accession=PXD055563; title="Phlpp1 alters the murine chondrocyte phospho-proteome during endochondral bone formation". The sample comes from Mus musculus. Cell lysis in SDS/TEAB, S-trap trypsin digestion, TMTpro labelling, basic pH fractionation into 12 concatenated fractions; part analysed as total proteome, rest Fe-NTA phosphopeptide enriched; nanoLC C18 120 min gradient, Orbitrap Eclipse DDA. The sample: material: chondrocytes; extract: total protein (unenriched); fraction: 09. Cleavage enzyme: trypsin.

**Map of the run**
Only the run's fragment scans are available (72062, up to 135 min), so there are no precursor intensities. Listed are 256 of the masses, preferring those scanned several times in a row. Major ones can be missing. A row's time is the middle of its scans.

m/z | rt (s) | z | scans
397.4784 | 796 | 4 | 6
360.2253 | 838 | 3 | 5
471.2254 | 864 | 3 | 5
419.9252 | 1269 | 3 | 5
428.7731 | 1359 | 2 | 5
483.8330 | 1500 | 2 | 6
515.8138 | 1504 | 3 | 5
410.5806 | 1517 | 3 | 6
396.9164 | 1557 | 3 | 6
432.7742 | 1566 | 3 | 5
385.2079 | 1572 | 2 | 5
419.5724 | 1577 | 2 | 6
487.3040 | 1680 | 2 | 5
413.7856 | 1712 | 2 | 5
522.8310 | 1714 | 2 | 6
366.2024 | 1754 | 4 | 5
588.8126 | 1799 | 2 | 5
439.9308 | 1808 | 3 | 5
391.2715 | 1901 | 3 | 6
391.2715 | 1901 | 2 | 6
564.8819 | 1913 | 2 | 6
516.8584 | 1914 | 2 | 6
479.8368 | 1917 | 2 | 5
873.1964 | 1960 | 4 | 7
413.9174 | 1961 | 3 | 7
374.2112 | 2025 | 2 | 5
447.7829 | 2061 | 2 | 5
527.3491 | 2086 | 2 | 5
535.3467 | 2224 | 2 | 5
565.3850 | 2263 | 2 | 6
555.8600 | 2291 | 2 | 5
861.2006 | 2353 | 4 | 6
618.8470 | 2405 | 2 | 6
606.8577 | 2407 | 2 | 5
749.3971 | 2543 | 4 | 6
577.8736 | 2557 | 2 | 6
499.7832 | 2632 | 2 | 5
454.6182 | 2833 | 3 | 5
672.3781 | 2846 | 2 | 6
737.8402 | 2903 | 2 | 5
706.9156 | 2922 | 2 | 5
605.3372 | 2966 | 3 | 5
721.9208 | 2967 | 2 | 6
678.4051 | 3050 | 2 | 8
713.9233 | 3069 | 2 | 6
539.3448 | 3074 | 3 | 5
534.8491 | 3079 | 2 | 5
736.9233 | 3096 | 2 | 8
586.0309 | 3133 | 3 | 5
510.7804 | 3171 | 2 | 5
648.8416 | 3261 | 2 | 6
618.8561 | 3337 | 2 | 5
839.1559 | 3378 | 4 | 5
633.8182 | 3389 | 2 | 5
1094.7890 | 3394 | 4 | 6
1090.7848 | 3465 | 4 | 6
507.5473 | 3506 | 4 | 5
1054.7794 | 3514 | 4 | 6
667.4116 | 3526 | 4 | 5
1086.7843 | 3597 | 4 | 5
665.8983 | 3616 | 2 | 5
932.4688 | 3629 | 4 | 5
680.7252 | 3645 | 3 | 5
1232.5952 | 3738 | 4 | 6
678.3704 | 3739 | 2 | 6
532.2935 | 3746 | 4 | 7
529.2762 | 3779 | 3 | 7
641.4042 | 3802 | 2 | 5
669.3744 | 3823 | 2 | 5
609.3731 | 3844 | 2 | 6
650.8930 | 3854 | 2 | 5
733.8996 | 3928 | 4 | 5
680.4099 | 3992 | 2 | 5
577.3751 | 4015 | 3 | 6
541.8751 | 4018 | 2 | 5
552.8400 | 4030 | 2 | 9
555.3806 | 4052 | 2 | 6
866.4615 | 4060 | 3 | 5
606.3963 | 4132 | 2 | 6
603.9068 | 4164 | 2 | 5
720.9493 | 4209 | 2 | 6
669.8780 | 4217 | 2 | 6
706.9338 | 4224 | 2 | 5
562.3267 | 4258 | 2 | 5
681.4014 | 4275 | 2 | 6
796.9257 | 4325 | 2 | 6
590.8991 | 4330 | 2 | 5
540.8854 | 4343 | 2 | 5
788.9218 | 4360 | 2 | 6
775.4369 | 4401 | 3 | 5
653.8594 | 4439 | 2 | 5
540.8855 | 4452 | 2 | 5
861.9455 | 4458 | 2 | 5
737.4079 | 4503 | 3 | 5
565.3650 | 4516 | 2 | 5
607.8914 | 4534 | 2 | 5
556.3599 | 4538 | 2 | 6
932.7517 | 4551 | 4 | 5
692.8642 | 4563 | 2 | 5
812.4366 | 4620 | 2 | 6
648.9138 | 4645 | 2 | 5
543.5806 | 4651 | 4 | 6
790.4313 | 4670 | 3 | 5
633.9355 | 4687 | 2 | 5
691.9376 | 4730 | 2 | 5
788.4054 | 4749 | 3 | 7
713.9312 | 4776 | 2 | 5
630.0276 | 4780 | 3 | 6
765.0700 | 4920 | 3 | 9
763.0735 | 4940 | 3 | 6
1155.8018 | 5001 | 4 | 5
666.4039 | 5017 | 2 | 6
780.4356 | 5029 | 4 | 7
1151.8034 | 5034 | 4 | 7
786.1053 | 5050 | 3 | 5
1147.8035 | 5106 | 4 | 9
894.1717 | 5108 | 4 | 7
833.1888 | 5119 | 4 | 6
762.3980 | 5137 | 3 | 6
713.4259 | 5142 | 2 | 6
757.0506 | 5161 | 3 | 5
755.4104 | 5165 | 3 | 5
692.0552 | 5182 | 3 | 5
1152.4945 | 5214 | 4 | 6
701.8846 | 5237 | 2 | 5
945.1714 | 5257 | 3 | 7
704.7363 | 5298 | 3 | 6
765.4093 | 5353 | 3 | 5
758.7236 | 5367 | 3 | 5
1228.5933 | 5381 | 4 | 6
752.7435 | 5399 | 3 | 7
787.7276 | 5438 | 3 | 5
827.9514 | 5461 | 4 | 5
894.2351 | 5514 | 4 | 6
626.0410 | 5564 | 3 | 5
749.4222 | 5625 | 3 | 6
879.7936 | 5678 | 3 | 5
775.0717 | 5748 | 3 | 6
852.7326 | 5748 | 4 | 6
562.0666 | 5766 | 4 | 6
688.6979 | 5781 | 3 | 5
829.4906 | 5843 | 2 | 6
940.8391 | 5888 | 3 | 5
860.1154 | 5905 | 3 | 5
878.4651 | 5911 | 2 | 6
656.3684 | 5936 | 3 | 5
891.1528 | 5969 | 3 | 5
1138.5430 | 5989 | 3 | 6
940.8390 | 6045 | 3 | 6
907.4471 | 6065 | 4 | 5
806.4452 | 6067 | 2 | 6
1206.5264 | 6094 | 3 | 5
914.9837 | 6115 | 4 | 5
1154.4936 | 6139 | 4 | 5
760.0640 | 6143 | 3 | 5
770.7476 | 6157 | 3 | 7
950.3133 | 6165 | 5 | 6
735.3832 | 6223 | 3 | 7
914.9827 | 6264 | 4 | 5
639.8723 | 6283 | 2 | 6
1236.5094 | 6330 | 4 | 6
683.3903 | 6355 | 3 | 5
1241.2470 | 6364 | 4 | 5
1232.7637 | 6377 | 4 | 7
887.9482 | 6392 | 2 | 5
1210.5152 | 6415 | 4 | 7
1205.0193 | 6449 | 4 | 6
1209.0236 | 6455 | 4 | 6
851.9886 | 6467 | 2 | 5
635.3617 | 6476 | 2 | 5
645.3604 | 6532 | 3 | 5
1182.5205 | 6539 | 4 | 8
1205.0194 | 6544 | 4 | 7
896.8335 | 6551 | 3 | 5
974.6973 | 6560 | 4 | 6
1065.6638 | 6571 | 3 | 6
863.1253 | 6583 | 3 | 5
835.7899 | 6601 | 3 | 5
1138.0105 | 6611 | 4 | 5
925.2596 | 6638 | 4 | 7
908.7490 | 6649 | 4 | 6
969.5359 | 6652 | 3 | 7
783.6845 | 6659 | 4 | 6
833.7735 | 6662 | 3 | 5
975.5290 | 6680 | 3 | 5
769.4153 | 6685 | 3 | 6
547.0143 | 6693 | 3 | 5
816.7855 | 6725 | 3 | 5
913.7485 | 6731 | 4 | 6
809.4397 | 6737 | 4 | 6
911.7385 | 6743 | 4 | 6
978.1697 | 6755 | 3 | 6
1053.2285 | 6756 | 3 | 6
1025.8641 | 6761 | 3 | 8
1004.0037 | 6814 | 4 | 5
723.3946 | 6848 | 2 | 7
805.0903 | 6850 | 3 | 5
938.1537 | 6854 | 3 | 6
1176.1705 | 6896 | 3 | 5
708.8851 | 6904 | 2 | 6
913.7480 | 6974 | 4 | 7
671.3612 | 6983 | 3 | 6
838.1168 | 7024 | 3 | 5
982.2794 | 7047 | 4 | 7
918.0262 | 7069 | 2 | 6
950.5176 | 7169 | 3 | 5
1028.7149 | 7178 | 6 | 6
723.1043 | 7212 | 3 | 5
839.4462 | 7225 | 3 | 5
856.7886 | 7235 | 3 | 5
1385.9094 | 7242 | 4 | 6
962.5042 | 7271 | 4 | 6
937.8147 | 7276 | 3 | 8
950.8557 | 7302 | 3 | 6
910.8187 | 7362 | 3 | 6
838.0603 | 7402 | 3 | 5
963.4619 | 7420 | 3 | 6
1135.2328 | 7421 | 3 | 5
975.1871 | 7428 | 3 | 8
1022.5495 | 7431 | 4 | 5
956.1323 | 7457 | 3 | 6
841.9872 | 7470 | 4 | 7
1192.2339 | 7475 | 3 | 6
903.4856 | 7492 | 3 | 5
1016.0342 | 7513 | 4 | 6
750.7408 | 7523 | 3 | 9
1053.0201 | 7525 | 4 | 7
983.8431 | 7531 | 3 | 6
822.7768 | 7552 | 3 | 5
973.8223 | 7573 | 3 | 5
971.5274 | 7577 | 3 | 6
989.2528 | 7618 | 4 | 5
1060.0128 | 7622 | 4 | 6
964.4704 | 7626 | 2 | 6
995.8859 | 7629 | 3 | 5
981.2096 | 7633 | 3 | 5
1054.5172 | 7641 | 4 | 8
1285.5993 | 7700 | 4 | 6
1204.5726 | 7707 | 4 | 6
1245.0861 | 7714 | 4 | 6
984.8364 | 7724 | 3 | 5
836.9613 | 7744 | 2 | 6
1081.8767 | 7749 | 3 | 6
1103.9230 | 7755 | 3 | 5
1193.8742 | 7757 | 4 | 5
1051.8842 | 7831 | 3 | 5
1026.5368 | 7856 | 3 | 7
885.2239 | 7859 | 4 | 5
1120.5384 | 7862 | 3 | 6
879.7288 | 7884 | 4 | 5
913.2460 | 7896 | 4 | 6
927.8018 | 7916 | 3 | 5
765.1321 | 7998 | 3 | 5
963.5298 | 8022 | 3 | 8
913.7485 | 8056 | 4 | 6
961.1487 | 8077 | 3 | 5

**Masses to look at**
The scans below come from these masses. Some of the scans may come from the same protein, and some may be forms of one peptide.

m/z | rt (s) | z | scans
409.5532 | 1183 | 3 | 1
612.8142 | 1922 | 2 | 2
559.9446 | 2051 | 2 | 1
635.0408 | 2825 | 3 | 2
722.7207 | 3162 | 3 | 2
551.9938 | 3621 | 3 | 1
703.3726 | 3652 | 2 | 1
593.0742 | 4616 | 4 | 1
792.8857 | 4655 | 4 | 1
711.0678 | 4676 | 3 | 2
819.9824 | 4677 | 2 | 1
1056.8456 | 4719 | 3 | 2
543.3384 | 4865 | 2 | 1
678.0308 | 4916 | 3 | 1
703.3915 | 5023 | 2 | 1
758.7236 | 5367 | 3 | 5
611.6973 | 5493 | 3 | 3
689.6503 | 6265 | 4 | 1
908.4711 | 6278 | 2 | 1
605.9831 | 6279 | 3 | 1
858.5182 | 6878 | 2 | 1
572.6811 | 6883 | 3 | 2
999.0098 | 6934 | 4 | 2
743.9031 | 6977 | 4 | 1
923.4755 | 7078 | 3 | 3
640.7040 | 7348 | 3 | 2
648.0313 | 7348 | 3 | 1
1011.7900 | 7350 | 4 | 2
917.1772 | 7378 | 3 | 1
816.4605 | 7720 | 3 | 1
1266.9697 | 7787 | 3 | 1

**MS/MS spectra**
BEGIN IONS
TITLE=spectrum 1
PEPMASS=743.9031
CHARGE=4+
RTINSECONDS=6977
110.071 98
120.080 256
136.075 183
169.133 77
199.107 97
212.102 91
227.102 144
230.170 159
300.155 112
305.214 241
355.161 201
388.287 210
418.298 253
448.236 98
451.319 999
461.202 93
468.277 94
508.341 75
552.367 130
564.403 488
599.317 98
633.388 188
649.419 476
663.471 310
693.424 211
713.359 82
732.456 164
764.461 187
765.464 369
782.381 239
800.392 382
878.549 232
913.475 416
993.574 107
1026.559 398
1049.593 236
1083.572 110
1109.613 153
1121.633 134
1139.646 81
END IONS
Sequence: [TMTpro]-YMNSLLIGELAPEQPSFEPTK[TMTpro], near certain, 99%
Marked peaks: 451.319 y1; 552.367 y2; 649.419 y3; 1109.613 y7; 468.277 b1; 599.317 b2; 713.359 b3; 800.392 b4; 913.475 b5; 1026.559 b6; 1139.646 b7; 782.381 b4-H2O; 1121.633 b7-H2O; 199.107 internal PT; 227.102 internal PE; 300.155 internal IGE; 355.161 internal PEQ; 461.202 internal PSFE; 120.080 imm(F); 136.075 imm(Y); 305.214 tag ion

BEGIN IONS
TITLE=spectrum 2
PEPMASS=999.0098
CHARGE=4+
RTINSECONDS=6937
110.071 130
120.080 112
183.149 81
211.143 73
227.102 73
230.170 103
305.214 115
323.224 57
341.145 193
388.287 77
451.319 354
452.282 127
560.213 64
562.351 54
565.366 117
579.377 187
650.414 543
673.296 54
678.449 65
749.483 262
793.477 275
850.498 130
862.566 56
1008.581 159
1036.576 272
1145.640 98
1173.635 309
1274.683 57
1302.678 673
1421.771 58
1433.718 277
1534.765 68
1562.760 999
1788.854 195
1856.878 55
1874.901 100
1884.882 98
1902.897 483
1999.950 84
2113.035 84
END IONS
Sequence: [TMTpro]-FILDGWHEMEPENPLFQPSPSM[Oxidation]NNLVAQK[TMTpro], near certain, 99%
Marked peaks: 451.319 y1; 579.377 y2; 650.414 y3; 749.483 y4; 862.566 y5; 1421.771 y10; 452.282 b1; 565.366 b2; 678.449 b3; 793.477 b4; 850.498 b5; 1036.576 b6; 1173.635 b7; 1302.678 b8; 1433.718 b9; 1562.760 b10; 1788.854 b12; 1902.897 b13; 1999.950 b14; 2113.035 b15; 562.351 y2-NH3; 1884.882 b13-H2O; 1008.581 a6; 1145.640 a7; 1274.683 a8; 1534.765 a10; 1874.901 a13; 183.149 internal PL-CO; 211.143 internal PL; 227.102 internal EP; 341.145 internal PEN; 560.213 internal PSM[Oxidation]NN; 673.296 internal PSM[Oxidation]NNL; 110.071 imm(H); 120.080 imm(F); 305.214 tag ion

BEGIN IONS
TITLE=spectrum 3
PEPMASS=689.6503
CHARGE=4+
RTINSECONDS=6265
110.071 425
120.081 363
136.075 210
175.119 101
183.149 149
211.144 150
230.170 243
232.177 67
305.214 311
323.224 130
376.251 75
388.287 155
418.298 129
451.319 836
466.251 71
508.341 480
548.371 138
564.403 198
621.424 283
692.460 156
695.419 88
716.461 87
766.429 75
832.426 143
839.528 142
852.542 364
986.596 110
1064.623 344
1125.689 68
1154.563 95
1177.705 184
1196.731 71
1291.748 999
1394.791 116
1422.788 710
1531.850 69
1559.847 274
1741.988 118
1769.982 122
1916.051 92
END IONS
Sequence: [TMTpro]-K[TMTpro]DPDINMHPLFFALGK[TMTpro], near certain, 99%
Marked peaks: 451.319 y1; 508.341 y2; 621.424 y3; 692.460 y4; 839.528 y5; 986.596 y6; 1196.731 y8; 852.542 b2; 1064.623 b4; 1177.705 b5; 1291.748 b6; 1422.788 b7; 1559.847 b8; 1769.982 b10; 1394.791 a7; 1531.850 a8; 1741.988 a10; 183.149 internal PL-CO; 211.144 internal PL; 110.071 imm(H); 120.081 imm(F); 305.214 tag ion

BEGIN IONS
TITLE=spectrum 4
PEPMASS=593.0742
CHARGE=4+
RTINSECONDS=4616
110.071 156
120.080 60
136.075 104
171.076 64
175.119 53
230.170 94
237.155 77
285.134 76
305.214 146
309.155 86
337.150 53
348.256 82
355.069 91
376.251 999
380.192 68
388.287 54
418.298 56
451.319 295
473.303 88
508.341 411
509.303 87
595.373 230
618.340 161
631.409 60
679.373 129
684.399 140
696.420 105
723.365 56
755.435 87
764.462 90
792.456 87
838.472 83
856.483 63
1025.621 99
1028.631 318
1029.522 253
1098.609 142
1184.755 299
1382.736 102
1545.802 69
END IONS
Sequence: [TMTpro]-APPNATLEHFYQTSGK[TMTpro], near certain, 99%
Marked peaks: 451.319 y1; 508.341 y2; 595.373 y3; 696.420 y4; 376.251 b1; 473.303 b2; 684.399 b4; 755.435 b5; 856.483 b6; 1098.609 b8; 618.340 b9(2+); 1382.736 b10; 1545.802 b11; 838.472 b6-H2O; 348.256 a1; 285.134 internal HF; 309.155 internal PPN; 380.192 internal LEH; 110.071 imm(H); 120.080 imm(F); 136.075 imm(Y); 305.214 tag ion

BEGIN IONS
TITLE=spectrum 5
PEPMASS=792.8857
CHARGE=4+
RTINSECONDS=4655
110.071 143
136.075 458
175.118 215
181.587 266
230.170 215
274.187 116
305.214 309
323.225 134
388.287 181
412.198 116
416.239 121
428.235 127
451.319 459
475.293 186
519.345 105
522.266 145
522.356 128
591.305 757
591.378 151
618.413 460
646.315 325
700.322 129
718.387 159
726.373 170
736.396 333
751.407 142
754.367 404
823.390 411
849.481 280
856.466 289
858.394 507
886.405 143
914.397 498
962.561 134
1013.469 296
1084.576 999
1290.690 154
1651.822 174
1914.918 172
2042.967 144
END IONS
Sequence: [TMTpro]-N[Deamidated]GNYC[Carbamidomethyl]VLQMDQSYK[TMTpro]PDENEVR, toss-up, 60%; alternatively [TMTpro]-NGN[Deamidated]YC[Carbamidomethyl]VLQMDQSYK[TMTpro]PDENEVR, long shot, 35%
These differ only in where the modification sits.
Marked peaks for the leading candidate: 175.118 y1; 274.187 y2; 646.315 y5; 858.394 y7; 1290.690 y8; 1914.918 y13; 2042.967 y14; 591.305 b3; 754.367 b4; 914.397 b5; 1013.469 b6; 1651.822 y11-NH3; 726.373 a4; 886.405 a5; 136.075 imm(Y); 305.214 tag ion

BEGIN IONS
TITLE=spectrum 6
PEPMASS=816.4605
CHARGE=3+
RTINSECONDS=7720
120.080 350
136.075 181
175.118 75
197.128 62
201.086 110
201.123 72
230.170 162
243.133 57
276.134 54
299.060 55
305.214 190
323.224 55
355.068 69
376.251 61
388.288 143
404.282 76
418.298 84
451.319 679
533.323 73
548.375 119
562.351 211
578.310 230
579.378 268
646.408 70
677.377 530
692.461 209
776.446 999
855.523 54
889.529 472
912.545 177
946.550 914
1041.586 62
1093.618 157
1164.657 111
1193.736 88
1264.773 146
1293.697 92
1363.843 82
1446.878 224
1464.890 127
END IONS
Sequence: [TMTpro]-ASDVVLGFAELEGYLQK[TMTpro], near certain, 99%
Marked peaks: 451.319 y1; 579.378 y2; 692.461 y3; 855.523 y4; 912.545 y5; 1041.586 y6; 376.251 b1; 578.310 b3; 677.377 b4; 776.446 b5; 889.529 b6; 946.550 b7; 1093.618 b8; 1164.657 b9; 1293.697 b10; 562.351 y2-NH3; 201.086 internal AE; 243.133 internal EL; 276.134 internal GFA; 120.080 imm(F); 136.075 imm(Y); 305.214 tag ion

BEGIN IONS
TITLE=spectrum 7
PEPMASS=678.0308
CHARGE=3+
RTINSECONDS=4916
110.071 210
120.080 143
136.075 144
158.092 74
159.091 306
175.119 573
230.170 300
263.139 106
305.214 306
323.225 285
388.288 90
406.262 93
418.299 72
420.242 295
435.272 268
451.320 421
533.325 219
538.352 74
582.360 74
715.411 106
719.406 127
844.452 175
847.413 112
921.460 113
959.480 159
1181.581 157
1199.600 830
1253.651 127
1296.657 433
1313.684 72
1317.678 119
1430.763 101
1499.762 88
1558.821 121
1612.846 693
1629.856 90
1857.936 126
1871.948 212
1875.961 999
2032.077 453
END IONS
Sequence: [TMTpro]-DIWPTRDEIQAVER, near certain, 99%
Marked peaks: 175.119 y1; 715.411 y6; 844.452 y7; 959.480 y8; 1313.684 y11; 1499.762 y12; 1612.846 y13; 420.242 b1; 533.325 b2; 719.406 b3; 1317.678 b8; 1430.763 b9; 1558.821 b10; 1629.856 b11; 158.092 y1-NH3; 1199.600 y10-NH3; 1296.657 y11-NH3; 2032.077 p; 159.091 imm(W); 305.214 tag ion

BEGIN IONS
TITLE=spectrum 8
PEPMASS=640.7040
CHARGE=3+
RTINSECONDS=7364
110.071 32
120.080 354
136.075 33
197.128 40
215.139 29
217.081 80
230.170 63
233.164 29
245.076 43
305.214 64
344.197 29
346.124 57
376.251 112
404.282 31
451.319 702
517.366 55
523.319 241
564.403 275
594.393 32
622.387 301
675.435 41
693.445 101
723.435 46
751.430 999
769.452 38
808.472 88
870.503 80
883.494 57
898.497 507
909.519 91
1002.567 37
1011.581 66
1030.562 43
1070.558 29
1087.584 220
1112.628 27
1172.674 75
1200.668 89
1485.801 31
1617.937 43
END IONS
Sequence: [TMTpro]-AFVEFLTDEIK[TMTpro], near certain, 99%
Marked peaks: 451.319 y1; 564.403 y2; 693.445 y3; 808.472 y4; 909.519 y5; 376.251 b1; 523.319 b2; 622.387 b3; 751.430 b4; 898.497 b5; 1011.581 b6; 1112.628 b7; 675.435 y3-H2O; 594.393 a3; 723.435 a4; 870.503 a5; 197.128 internal LT-H2O; 215.139 internal LT; 217.081 internal TD; 245.076 internal DE; 346.124 internal TDE; 120.080 imm(F); 305.214 tag ion

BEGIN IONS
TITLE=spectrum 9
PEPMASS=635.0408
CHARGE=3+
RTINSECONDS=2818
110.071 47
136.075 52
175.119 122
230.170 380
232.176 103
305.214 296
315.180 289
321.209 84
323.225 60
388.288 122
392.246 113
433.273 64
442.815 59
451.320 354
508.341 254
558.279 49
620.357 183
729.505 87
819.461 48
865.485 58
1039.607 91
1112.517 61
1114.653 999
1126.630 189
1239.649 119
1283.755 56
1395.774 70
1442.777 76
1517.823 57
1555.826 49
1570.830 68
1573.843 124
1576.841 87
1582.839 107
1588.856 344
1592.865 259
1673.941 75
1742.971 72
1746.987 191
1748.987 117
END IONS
Sequence: [TMTpro]-SLDK[TMTpro]NNDGK[TMTpro], near certain, 98%
Marked peaks: 451.320 y1; 508.341 y2; 1283.755 y6; 392.246 b1; 620.357 b3; 1395.774 b7; 305.214 tag ion

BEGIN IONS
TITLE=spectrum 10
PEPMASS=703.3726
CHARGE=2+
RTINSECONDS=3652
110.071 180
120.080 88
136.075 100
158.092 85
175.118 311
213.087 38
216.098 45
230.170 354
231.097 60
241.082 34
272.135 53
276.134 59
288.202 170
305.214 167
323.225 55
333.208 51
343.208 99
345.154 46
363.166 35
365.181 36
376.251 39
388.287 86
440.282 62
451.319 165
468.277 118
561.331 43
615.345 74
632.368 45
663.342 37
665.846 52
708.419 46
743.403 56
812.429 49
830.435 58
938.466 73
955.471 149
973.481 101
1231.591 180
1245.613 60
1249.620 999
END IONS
Sequence: [TMTpro]-YFQSVTSNR, near certain, 99%
Marked peaks: 175.118 y1; 663.342 y6; 938.466 y8; 468.277 b1; 615.345 b2; 743.403 b3; 830.435 b4; 158.092 y1-NH3; 272.135 y2-NH3; 812.429 b4-H2O; 440.282 a1; 345.154 internal FQS-H2O; 363.166 internal FQS; 120.080 imm(F); 136.075 imm(Y); 305.214 tag ion

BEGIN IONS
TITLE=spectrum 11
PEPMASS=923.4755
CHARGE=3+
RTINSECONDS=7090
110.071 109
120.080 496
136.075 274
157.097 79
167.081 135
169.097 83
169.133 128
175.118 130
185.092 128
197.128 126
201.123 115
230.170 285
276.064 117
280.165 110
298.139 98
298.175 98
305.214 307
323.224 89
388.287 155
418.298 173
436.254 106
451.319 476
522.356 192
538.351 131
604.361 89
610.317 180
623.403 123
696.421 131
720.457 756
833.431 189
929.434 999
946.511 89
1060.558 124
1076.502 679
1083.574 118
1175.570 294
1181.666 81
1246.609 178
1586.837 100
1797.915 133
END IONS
Sequence: [TMTpro]-MSSFGDFVALSDIC[Carbamidomethyl]DVPTAK[TMTpro], near certain, 99%
Marked peaks: 451.319 y1; 522.356 y2; 623.403 y3; 720.457 y4; 436.254 b1; 610.317 b3; 929.434 b6; 1076.502 b7; 1175.570 b8; 1246.609 b9; 169.133 internal VP-CO; 197.128 internal VP; 201.123 internal LS; 276.064 internal C[Carbamidomethyl]D; 280.165 internal VPT-H2O; 298.175 internal VPT; 120.080 imm(F); 305.214 tag ion

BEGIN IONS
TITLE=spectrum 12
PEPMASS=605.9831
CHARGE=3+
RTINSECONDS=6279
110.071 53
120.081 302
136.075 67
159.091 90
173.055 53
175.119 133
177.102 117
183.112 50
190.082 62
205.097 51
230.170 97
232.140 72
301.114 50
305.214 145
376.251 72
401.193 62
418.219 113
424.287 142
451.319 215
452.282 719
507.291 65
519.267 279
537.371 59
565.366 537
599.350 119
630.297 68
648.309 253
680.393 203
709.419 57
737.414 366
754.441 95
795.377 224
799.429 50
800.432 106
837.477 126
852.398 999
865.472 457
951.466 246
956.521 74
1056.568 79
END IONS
Sequence: [TMTpro]-FLN[Deamidated]GQVGFETWGR, near certain, 99%
Marked peaks: 175.119 y1; 232.140 y2; 418.219 y3; 519.267 y4; 648.309 y5; 795.377 y6; 852.398 y7; 951.466 y8; 452.282 b1; 565.366 b2; 680.393 b3; 737.414 b4; 865.472 b5; 401.193 y3-NH3; 630.297 y5-H2O; 424.287 a1; 537.371 a2; 709.419 a4; 837.477 a5; 173.055 internal N[Deamidated]G; 177.102 internal GF-CO; 205.097 internal GF; 301.114 internal N[Deamidated]GQ; 120.081 imm(F); 159.091 imm(W); 305.214 tag ion

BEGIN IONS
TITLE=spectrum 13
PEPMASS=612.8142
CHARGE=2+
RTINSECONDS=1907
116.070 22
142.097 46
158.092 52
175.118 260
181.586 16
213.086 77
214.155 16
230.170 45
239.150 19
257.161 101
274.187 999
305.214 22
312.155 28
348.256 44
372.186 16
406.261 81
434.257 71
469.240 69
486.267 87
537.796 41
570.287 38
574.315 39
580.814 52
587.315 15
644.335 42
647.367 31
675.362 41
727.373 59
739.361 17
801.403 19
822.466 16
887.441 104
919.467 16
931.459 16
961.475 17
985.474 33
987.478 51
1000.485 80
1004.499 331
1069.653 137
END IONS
Sequence: [TMTpro]-EM[Oxidation]GTPDVR, near certain, 99%
Marked peaks: 175.118 y1; 274.187 y2; 486.267 y4; 587.315 y5; 644.335 y6; 434.257 b1; 739.361 b4; 158.092 y1-NH3; 257.161 y2-NH3; 372.186 y3-NH3; 469.240 y4-NH3; 570.287 y5-NH3; 727.373 y7-CH4SO; 574.315 b3-CH4SO; 675.362 b4-CH4SO; 887.441 b6-CH4SO; 406.261 a1; 580.814 p-CH4SO(2+); 213.086 internal PD; 312.155 internal PDV; 305.214 tag ion

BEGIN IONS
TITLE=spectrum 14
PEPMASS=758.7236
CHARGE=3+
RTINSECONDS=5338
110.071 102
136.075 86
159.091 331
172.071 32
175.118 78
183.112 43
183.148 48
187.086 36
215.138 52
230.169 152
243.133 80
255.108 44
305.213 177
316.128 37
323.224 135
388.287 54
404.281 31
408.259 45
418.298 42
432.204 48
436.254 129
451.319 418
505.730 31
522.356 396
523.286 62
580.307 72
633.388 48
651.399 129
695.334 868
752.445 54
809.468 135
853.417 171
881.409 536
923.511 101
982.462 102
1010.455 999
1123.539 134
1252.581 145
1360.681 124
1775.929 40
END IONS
Sequence: [TMTpro]-MSGDWELEVNGTEAK[TMTpro], near certain, 99%
Marked peaks: 451.319 y1; 522.356 y2; 651.399 y3; 752.445 y4; 809.468 y5; 923.511 y6; 436.254 b1; 523.286 b2; 580.307 b3; 695.334 b4; 881.409 b5; 1010.455 b6; 1123.539 b7; 1252.581 b8; 633.388 y3-H2O; 408.259 a1; 853.417 a5; 982.462 a6; 172.071 internal NG; 215.138 internal EL-CO; 243.133 internal EL; 316.128 internal WE; 159.091 imm(W); 305.213 tag ion

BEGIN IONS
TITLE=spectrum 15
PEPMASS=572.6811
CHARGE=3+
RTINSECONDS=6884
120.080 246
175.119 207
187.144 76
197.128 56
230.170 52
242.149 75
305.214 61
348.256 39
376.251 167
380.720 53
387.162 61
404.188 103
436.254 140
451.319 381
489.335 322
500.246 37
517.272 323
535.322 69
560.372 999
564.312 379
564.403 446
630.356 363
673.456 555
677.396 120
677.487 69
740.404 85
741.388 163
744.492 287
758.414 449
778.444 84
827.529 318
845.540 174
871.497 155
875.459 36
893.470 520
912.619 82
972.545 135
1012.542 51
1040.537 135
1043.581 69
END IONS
Sequence: [TMTpro]-AIALATLQIINDR, near certain, 99%
Marked peaks: 175.119 y1; 404.188 y3; 517.272 y4; 630.356 y5; 758.414 y6; 871.497 y7; 436.254 y7(2+); 972.545 y8; 1043.581 y9; 376.251 b1; 489.335 b2; 560.372 b3; 673.456 b4; 744.492 b5; 845.540 b6; 387.162 y3-NH3; 500.246 y4-NH3; 740.404 y6-H2O; 741.388 y6-NH3; 827.529 b6-H2O; 348.256 a1; 242.149 internal LQ; 305.214 tag ion

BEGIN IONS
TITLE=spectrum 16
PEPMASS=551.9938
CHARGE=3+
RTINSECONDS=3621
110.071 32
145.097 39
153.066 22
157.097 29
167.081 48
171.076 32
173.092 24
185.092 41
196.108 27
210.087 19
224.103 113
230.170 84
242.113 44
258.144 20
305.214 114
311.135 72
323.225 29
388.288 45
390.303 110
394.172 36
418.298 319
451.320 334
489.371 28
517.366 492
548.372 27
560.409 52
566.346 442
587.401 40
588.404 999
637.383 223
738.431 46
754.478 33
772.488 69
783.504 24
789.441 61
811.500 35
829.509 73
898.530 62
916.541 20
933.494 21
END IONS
Sequence: [TMTpro]-IVAPSGSTADK[TMTpro], near certain, 99%
Marked peaks: 451.320 y1; 566.346 y2; 637.383 y3; 738.431 y4; 418.298 b1; 517.366 b2; 588.404 b3; 772.488 b5; 829.509 b6; 916.541 b7; 754.478 b5-H2O; 811.500 b6-H2O; 898.530 b7-H2O; 390.303 a1; 489.371 a2; 560.409 a3; 145.097 internal TA-CO; 157.097 internal PS-CO; 167.081 internal PS-H2O; 173.092 internal TA; 185.092 internal PS; 224.103 internal PSG-H2O; 242.113 internal PSG; 305.214 tag ion

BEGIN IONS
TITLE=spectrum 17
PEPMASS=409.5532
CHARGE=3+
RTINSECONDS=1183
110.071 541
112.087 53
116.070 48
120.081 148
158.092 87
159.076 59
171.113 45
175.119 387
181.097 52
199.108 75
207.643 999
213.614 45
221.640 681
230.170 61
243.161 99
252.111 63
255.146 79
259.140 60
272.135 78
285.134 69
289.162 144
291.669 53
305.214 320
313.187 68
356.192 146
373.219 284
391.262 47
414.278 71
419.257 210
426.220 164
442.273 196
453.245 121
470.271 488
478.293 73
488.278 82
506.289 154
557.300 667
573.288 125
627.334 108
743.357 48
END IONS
Sequence: [TMTpro]-HDAEPPTR, near certain, 99%
Marked peaks: 175.119 y1; 373.219 y3; 470.271 y4; 442.273 b1; 221.640 b1(2+); 557.300 b2; 158.092 y1-NH3; 259.140 y2-NH3; 356.192 y3-NH3; 453.245 y4-NH3; 414.278 a1; 171.113 internal PT-CO; 181.097 internal PT-H2O; 199.108 internal PT; 110.071 imm(H); 112.087 imm(R-NH3); 305.214 tag ion

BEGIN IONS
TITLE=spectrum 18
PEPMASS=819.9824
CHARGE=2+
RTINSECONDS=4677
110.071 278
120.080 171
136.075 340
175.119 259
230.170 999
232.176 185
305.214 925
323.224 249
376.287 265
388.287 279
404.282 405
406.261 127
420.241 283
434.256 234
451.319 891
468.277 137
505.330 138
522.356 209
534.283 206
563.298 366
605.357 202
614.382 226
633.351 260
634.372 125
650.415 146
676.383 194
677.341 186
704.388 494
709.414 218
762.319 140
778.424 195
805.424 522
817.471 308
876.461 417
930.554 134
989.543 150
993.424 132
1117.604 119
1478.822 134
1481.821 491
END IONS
Sequence: [TMTpro]-EELEALQAK[TMTpro], near certain, 99%
Marked peaks: 451.319 y1; 522.356 y2; 650.415 y3; 434.256 b1; 563.298 b2; 676.383 b3; 805.424 b4; 876.461 b5; 989.543 b6; 1117.604 b7; 505.330 y2-NH3; 406.261 a1; 305.214 tag ion

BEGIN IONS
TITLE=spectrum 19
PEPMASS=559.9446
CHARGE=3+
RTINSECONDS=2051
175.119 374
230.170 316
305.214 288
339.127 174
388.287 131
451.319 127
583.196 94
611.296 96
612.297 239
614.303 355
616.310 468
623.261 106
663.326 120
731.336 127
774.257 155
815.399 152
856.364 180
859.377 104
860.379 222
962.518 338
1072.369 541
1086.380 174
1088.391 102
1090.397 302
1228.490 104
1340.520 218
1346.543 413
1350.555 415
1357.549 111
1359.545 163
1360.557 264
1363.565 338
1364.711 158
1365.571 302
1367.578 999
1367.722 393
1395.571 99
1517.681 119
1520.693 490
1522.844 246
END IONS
Sequence: unassigned

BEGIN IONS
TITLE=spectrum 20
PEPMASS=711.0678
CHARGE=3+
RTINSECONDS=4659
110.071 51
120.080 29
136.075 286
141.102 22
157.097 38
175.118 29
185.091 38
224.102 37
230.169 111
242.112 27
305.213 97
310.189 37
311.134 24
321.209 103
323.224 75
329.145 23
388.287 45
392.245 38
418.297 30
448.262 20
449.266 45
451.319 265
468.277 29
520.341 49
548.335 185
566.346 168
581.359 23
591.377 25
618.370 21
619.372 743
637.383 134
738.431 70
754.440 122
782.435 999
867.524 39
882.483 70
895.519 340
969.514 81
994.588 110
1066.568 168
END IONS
Against scan 16, this peptide measures about 477.22 Da heavier. The peaks in common include that scan's y1, y2, y3 and y4. Moved by the same mass: that scan's b1 to 895.519 (b6 here), b2 to 994.588 (b7 here).
Sequence: [TMTpro]-SGVAYIVAPSGSTADK[TMTpro], near certain, 99%
Marked peaks: 451.319 y1; 566.346 y2; 637.383 y3; 738.431 y4; 882.483 y6; 969.514 y7; 1066.568 y8; 392.245 b1; 449.266 b2; 548.335 b3; 619.372 b4; 782.435 b5; 895.519 b6; 994.588 b7; 310.189 y3-H2O(2+); 520.341 a3; 591.377 a4; 754.440 a5; 867.524 a6; 157.097 internal GV; 185.091 internal PS; 224.102 internal PSG-H2O; 242.112 internal PSG; 329.145 internal PSGS; 136.075 imm(Y); 305.213 tag ion

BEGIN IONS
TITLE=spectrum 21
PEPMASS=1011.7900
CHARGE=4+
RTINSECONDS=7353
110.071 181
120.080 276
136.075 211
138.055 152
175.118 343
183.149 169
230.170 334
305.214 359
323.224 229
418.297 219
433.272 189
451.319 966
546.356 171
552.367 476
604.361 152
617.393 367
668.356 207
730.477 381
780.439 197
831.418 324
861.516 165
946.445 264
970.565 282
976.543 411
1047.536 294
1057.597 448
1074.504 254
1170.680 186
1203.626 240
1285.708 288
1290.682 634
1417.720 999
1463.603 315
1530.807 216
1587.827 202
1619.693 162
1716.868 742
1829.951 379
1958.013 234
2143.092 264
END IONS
Sequence: [TMTpro]-ALDRN[Deamidated]GDGVVDIGELQQGLQSLGIPLGQDAEEK[TMTpro], very likely, 85%
Marked peaks: 451.319 y1; 780.439 y4; 1290.682 y9; 604.361 b3; 1047.536 b7; 1203.626 b9; 1417.720 b11; 1530.807 b12; 1587.827 b13; 1716.868 b14; 1829.951 b15; 1958.013 b16; 2143.092 b18; 305.214 tag ion

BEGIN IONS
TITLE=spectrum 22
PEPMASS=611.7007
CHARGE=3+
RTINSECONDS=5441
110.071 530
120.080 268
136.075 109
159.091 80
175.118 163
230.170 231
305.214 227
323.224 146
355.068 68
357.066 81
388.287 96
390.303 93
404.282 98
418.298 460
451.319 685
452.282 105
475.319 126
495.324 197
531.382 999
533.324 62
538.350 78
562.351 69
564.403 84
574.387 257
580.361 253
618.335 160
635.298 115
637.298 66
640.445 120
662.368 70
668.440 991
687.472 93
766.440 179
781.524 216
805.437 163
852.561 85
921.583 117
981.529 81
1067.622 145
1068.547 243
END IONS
Sequence: [TMTpro]-LIHLASQWEK[TMTpro], near certain, 99%
Marked peaks: 451.319 y1; 580.361 y2; 766.440 y3; 981.529 y5; 418.298 b1; 531.382 b2; 668.440 b3; 781.524 b4; 852.561 b5; 562.351 y2-H2O; 921.583 b6-H2O; 390.303 a1; 640.445 a3; 110.071 imm(H); 159.091 imm(W); 305.214 tag ion

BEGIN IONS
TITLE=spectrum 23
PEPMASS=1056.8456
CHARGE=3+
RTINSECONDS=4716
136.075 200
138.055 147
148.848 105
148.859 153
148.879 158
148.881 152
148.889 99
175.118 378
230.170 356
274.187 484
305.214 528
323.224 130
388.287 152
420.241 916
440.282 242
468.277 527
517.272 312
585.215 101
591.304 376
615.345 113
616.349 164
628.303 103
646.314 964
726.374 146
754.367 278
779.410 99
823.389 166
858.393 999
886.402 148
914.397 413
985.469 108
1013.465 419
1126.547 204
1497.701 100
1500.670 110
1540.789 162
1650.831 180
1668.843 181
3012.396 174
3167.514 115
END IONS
Sequence: [TMTpro]-N[Deamidated]GNYC[Carbamidomethyl]VLQMDQSYK[TMTpro]PDENEVR, near certain, 98%
Marked peaks: 175.118 y1; 274.187 y2; 517.272 y4; 646.314 y5; 858.393 y7; 1540.789 y10; 1668.843 y11; 420.241 b1; 591.304 b3; 754.367 b4; 914.397 b5; 1013.465 b6; 1126.547 b7; 1500.670 b10; 1497.701 b20(2+); 628.303 y5-H2O; 1650.831 y11-H2O; 726.374 a4; 886.402 a5; 985.469 a6; 585.215 internal PDENE; 136.075 imm(Y); 305.214 tag ion

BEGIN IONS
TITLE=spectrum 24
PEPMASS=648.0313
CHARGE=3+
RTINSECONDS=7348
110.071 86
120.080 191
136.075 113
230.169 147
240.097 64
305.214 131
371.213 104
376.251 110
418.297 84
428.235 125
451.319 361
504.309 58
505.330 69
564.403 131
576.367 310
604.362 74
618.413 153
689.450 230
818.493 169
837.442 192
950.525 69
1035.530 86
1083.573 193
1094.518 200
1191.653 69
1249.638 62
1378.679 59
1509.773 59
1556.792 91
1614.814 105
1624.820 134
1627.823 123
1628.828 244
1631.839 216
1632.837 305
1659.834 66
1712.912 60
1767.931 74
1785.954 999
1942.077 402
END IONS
Against scan 8, the neutral mass is about 21.98 Da heavier. The peaks in common include scan 8's b1, y1 and y2.
Sequence: [TMTpro]-AFVEFLTDEIK[TMTpro] and a sodium ion in place of a proton (+21.982 Da), position not fixed by the fragments, very likely, 90%
Marked peaks: 451.319 y1; 564.403 y2; 1191.653 y7; 376.251 b1; 1249.638 b8; 1378.679 b9; 1942.077 p; 120.080 imm(F); 305.214 tag ion

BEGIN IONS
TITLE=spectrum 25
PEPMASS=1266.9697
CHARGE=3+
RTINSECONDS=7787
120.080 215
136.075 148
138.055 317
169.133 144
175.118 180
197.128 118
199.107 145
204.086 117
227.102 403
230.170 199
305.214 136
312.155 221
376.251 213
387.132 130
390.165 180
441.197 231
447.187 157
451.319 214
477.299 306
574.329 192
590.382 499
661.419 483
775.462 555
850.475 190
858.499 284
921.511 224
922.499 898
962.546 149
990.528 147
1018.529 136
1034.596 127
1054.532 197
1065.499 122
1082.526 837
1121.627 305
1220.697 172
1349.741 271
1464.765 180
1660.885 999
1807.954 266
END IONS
Sequence: [TMTpro]-ATIANM[Oxidation]C[Carbamidomethyl]PEYGATAAFFPVDEVSIAYLLQTGR picked at isotope +2, near certain, 99%
Marked peaks: 175.118 y1; 574.329 y5; 850.475 y7; 921.511 y8; 1034.596 y9; 1121.627 y10; 1220.697 y11; 1349.741 y12; 1464.765 y13; 1660.885 y15; 1807.954 y16; 376.251 b1; 477.299 b2; 590.382 b3; 661.419 b4; 775.462 b5; 922.499 b6; 1082.526 b7; 858.499 b6-CH4SO; 1018.529 b7-CH4SO; 1065.499 b7-NH3; 1054.532 a7; 169.133 internal PV-CO; 197.128 internal PV; 199.107 internal PE-CO; 227.102 internal PE; 312.155 internal PVD; 387.132 internal C[Carbamidomethyl]PE; 390.165 internal PEY; 441.197 internal PVDE; 447.187 internal PEYG; 120.080 imm(F); 136.075 imm(Y); 305.214 tag ion

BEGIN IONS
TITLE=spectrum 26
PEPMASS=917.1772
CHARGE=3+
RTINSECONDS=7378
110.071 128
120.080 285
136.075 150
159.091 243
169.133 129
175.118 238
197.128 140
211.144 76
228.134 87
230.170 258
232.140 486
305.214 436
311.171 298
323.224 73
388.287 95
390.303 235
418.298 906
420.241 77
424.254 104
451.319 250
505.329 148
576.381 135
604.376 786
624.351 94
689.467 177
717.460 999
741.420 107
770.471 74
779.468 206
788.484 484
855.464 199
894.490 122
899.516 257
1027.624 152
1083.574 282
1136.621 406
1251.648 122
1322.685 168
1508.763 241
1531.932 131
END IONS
Sequence: [TMTpro]-LWLPVNLTWADLEDK[TMTpro]DGR, near certain, 99%
Marked peaks: 175.118 y1; 232.140 y2; 779.468 y4; 894.490 y5; 1136.621 y7; 1251.648 y8; 1322.685 y9; 1508.763 y10; 418.298 b1; 604.376 b2; 717.460 b3; 1027.624 b6; 390.303 a1; 576.381 a2; 689.467 a3; 169.133 internal PV-CO; 197.128 internal PV; 211.144 internal LP; 228.134 internal NL; 311.171 internal PVN; 424.254 internal LPVN; 159.091 imm(W); 305.214 tag ion

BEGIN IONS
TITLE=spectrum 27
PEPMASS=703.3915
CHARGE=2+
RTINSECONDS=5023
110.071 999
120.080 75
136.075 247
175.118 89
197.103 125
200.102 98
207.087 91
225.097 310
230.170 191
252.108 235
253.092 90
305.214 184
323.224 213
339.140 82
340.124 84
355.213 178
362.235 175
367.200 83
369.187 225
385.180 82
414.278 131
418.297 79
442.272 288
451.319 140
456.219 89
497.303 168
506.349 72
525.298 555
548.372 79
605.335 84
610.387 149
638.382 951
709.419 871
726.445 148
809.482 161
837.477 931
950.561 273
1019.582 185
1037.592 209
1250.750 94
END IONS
Sequence: [TMTpro]-GYLAQLSHNV, near certain, 99%
Marked peaks: 369.187 y3; 456.219 y4; 362.235 b1; 525.298 b2; 638.382 b3; 709.419 b4; 837.477 b5; 950.561 b6; 1037.592 b7; 1019.582 b7-H2O; 497.303 a2; 610.387 a3; 809.482 a5; 197.103 internal SH-CO; 200.102 internal AQ; 207.087 internal SH-H2O; 225.097 internal SH; 252.108 internal HN; 339.140 internal SHN; 110.071 imm(H); 136.075 imm(Y); 305.214 tag ion

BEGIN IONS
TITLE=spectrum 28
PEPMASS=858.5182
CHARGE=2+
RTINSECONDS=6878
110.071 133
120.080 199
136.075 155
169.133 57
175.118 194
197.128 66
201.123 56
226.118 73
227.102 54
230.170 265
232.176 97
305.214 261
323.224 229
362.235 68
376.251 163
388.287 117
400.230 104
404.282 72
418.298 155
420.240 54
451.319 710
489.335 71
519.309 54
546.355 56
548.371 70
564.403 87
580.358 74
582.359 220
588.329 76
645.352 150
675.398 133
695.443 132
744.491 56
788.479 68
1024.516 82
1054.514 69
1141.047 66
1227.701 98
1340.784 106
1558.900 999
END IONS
Same neutral mass as scan 15, in a different charge state and at about the same time. Shared peaks include scan 15's b1, b2, b5 and y1.
Sequence: [TMTpro]-AIALATLQIINDR, very likely, 90%
Marked peaks: 175.118 y1; 1227.701 y11; 1340.784 y12; 376.251 b1; 489.335 b2; 744.491 b5; 305.214 tag ion

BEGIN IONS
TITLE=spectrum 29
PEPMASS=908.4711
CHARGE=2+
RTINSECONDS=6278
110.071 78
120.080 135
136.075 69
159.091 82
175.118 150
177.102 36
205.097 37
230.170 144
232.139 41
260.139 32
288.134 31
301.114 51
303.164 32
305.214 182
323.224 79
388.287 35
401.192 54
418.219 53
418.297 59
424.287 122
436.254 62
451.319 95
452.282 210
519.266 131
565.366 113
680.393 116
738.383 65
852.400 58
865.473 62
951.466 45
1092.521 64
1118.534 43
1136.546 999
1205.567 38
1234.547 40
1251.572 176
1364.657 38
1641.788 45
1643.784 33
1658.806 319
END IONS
Same neutral mass as scan 12, at another charge and at about the same time. Shared peaks include scan 12's b3, b5, y1, y2, y3, y4, y7 and y8.
Sequence: [TMTpro]-FLN[Deamidated]GQVGFETWGR, near certain, 99%
Marked peaks: 175.118 y1; 232.139 y2; 418.219 y3; 519.266 y4; 852.400 y7; 951.466 y8; 1136.546 y10; 1251.572 y11; 1364.657 y12; 452.282 b1; 565.366 b2; 680.393 b3; 865.473 b5; 401.192 y3-NH3; 1118.534 y10-H2O; 1234.547 y11-NH3; 424.287 a1; 177.102 internal GF-CO; 205.097 internal GF; 260.139 internal TW-CO; 288.134 internal TW; 301.114 internal N[Deamidated]GQ; 120.080 imm(F); 159.091 imm(W); 305.214 tag ion

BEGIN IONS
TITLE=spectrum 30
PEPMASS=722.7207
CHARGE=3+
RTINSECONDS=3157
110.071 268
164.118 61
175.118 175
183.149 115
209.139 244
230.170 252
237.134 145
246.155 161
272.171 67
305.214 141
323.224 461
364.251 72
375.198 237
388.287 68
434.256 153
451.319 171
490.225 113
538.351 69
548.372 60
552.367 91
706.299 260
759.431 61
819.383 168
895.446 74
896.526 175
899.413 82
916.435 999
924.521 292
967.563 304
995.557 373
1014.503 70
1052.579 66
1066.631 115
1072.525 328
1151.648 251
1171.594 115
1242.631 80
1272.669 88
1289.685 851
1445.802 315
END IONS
Sequence: [TMTpro]-HVSPAGAAVGVPLSEDEAR, near certain, 99%
Marked peaks: 175.118 y1; 246.155 y2; 375.198 y3; 490.225 y4; 706.299 y6; 819.383 y7; 916.435 y8; 1072.525 y10; 1171.594 y11; 1242.631 y12; 924.521 b7; 995.557 b8; 1151.648 b10; 899.413 y8-NH3; 896.526 a7; 967.563 a8; 110.071 imm(H); 305.214 tag ion

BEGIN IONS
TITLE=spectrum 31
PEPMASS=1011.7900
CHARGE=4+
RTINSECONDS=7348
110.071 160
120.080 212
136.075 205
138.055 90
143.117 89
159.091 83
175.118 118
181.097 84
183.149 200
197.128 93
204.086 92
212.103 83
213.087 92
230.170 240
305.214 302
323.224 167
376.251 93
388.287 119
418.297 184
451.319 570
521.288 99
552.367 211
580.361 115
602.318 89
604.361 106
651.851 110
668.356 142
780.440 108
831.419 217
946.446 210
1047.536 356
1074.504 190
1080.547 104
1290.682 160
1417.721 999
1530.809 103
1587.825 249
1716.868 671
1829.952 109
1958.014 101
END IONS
Same precursor as scan 21 and at about the same time. The peaks in common include scan 21's b12, b13, b14, b15, b16, y1, y4 and y9.
Sequence: [TMTpro]-ALDRN[Deamidated]GDGVVDIGELQQGLQSLGIPLGQDAEEK[TMTpro], very likely, 95%
Marked peaks: 451.319 y1; 580.361 y2; 780.440 y4; 1080.547 y7; 1290.682 y9; 376.251 b1; 604.361 b3; 1047.536 b7; 602.318 b9(2+); 651.851 b10(2+); 1417.721 b11; 1530.809 b12; 1587.825 b13; 1716.868 b14; 1829.952 b15; 1958.014 b16; 305.214 tag ion

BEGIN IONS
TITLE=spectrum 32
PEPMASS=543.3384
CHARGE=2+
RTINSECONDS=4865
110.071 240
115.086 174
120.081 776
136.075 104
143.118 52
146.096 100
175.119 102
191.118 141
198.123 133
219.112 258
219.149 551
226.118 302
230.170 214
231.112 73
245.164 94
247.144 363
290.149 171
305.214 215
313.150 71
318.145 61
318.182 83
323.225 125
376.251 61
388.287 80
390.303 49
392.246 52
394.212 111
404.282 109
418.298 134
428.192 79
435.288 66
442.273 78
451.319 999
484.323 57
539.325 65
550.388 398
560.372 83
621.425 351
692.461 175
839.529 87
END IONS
Sequence: FVFAAVK[TMTpro], near certain, 99%
Marked peaks: 451.319 y1; 550.388 y2; 621.425 y3; 692.461 y4; 839.529 y5; 247.144 b2; 394.212 b3; 219.149 a2; 191.118 internal FA-CO; 219.112 internal FA; 290.149 internal FAA; 318.182 internal VFA; 120.081 imm(F); 305.214 tag ion

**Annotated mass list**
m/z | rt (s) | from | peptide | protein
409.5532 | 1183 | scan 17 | [TMTpro]-HDAEPPTR | Slc25a24
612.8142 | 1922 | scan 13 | [TMTpro]-EM[Oxidation]GTPDVR | Rpl31
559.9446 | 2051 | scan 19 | not assigned | -
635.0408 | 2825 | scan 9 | [TMTpro]-SLDK[TMTpro]NNDGK[TMTpro] | Slc25a24
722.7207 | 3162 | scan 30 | [TMTpro]-HVSPAGAAVGVPLSEDEAR | Atic
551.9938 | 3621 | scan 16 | [TMTpro]-IVAPSGSTADK[TMTpro] | Atic
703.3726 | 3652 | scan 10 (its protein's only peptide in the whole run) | [TMTpro]-YFQSVTSNR | Stx5 (rests on one peptide)
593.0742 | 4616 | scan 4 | [TMTpro]-APPNATLEHFYQTSGK[TMTpro] | Cers2
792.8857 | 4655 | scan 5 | [TMTpro]-N[Deamidated]GNYC[Carbamidomethyl]VLQMDQSYK[TMTpro]PDENEVR (site uncertain) | Atic
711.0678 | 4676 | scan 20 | [TMTpro]-SGVAYIVAPSGSTADK[TMTpro] | Atic
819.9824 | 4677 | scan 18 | [TMTpro]-EELEALQAK[TMTpro] | Ext2
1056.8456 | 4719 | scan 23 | [TMTpro]-N[Deamidated]GNYC[Carbamidomethyl]VLQMDQSYK[TMTpro]PDENEVR | Atic
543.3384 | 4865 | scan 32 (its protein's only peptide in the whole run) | FVFAAVK[TMTpro] | Gna11 (or a close relative) (rests on one peptide)
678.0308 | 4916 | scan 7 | [TMTpro]-DIWPTRDEIQAVER | Aco1
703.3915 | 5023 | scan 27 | [TMTpro]-GYLAQLSHNV | Dipk2a
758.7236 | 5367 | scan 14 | [TMTpro]-MSGDWELEVNGTEAK[TMTpro] | C1qbp
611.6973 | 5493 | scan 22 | [TMTpro]-LIHLASQWEK[TMTpro] | Ccdc22
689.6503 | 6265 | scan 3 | [TMTpro]-K[TMTpro]DPDINMHPLFFALGK[TMTpro] | Fads1
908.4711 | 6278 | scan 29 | [TMTpro]-FLN[Deamidated]GQVGFETWGR | Dipk2a
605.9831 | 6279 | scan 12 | [TMTpro]-FLN[Deamidated]GQVGFETWGR | Dipk2a
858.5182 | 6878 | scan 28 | [TMTpro]-AIALATLQIINDR | Ext2
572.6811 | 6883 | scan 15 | [TMTpro]-AIALATLQIINDR | Ext2
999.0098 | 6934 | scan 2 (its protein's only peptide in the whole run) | [TMTpro]-FILDGWHEMEPENPLFQPSPSM[Oxidation]NNLVAQK[TMTpro] | Hadh (rests on one peptide)
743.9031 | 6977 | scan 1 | [TMTpro]-YMNSLLIGELAPEQPSFEPTK[TMTpro] | Fads1
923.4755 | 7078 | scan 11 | [TMTpro]-MSSFGDFVALSDIC[Carbamidomethyl]DVPTAK[TMTpro] | Atic
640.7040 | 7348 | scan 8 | [TMTpro]-AFVEFLTDEIK[TMTpro] | C1qbp
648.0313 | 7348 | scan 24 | [TMTpro]-AFVEFLTDEIK[TMTpro] plus a sodium ion in place of a proton (+21.982 Da), site not determined | C1qbp
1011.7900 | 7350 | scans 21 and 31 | [TMTpro]-ALDRN[Deamidated]GDGVVDIGELQQGLQSLGIPLGQDAEEK[TMTpro] | Slc25a24
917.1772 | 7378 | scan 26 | [TMTpro]-LWLPVNLTWADLEDK[TMTpro]DGR | Cers2
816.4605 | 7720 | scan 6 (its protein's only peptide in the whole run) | [TMTpro]-ASDVVLGFAELEGYLQK[TMTpro] | Galm (rests on one peptide)
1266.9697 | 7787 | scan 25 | [TMTpro]-ATIANM[Oxidation]C[Carbamidomethyl]PEYGATAAFFPVDEVSIAYLLQTGR picked at isotope +2 | Aco1

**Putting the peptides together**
- Scans 1 and 3: 2 peptides of Acyl-CoA (8-3)-desaturase (Fads1, Q920L1). These scans cover residues 87-107 and 231-246 of its 447 residues.
- Scans 4 and 26: 2 peptides of Ceramide synthase 2 (Cers2, Q924Z4). These scans cover residues 14-31 and 78-93 of its 380 residues.
- Scans 5, 11, 16, 20, 23 and 30: 5 peptides of Bifunctional purine biosynthesis protein ATIC (Atic, Q9CWJ9). These scans cover residues 267-285, 312-331, 359-379 and 554-569 of its 592 residues.
- Scans 7 and 25: 2 peptides of Cytoplasmic aconitate hydratase (Aco1, P28271). These scans cover residues 294-325 and 588-601 of its 889 residues.
- Scans 8, 14 and 24: 2 peptides of Complement component 1 Q subcomponent-binding protein, mitochondrial (C1qbp, O35658). These scans cover residues 78-88 and 102-116 of its 278 residues.
- Scans 9, 17, 21 and 31: 3 peptides of Mitochondrial adenyl nucleotide antiporter SLC25A24 (Slc25a24, Q8BMD8). These scans cover residues 16-23, 30-62 and 97-105 of its 475 residues.
- Scans 12, 27 and 29: 2 peptides of Divergent protein kinase domain 2A (Dipk2a, Q3USZ8). These scans cover residues 67-79 and 420-429 of its 430 residues.
- Scans 15, 18 and 28: 2 peptides of Exostosin-2 (Ext2, P70428). These scans cover residues 267-275 and 405-417 of its 718 residues.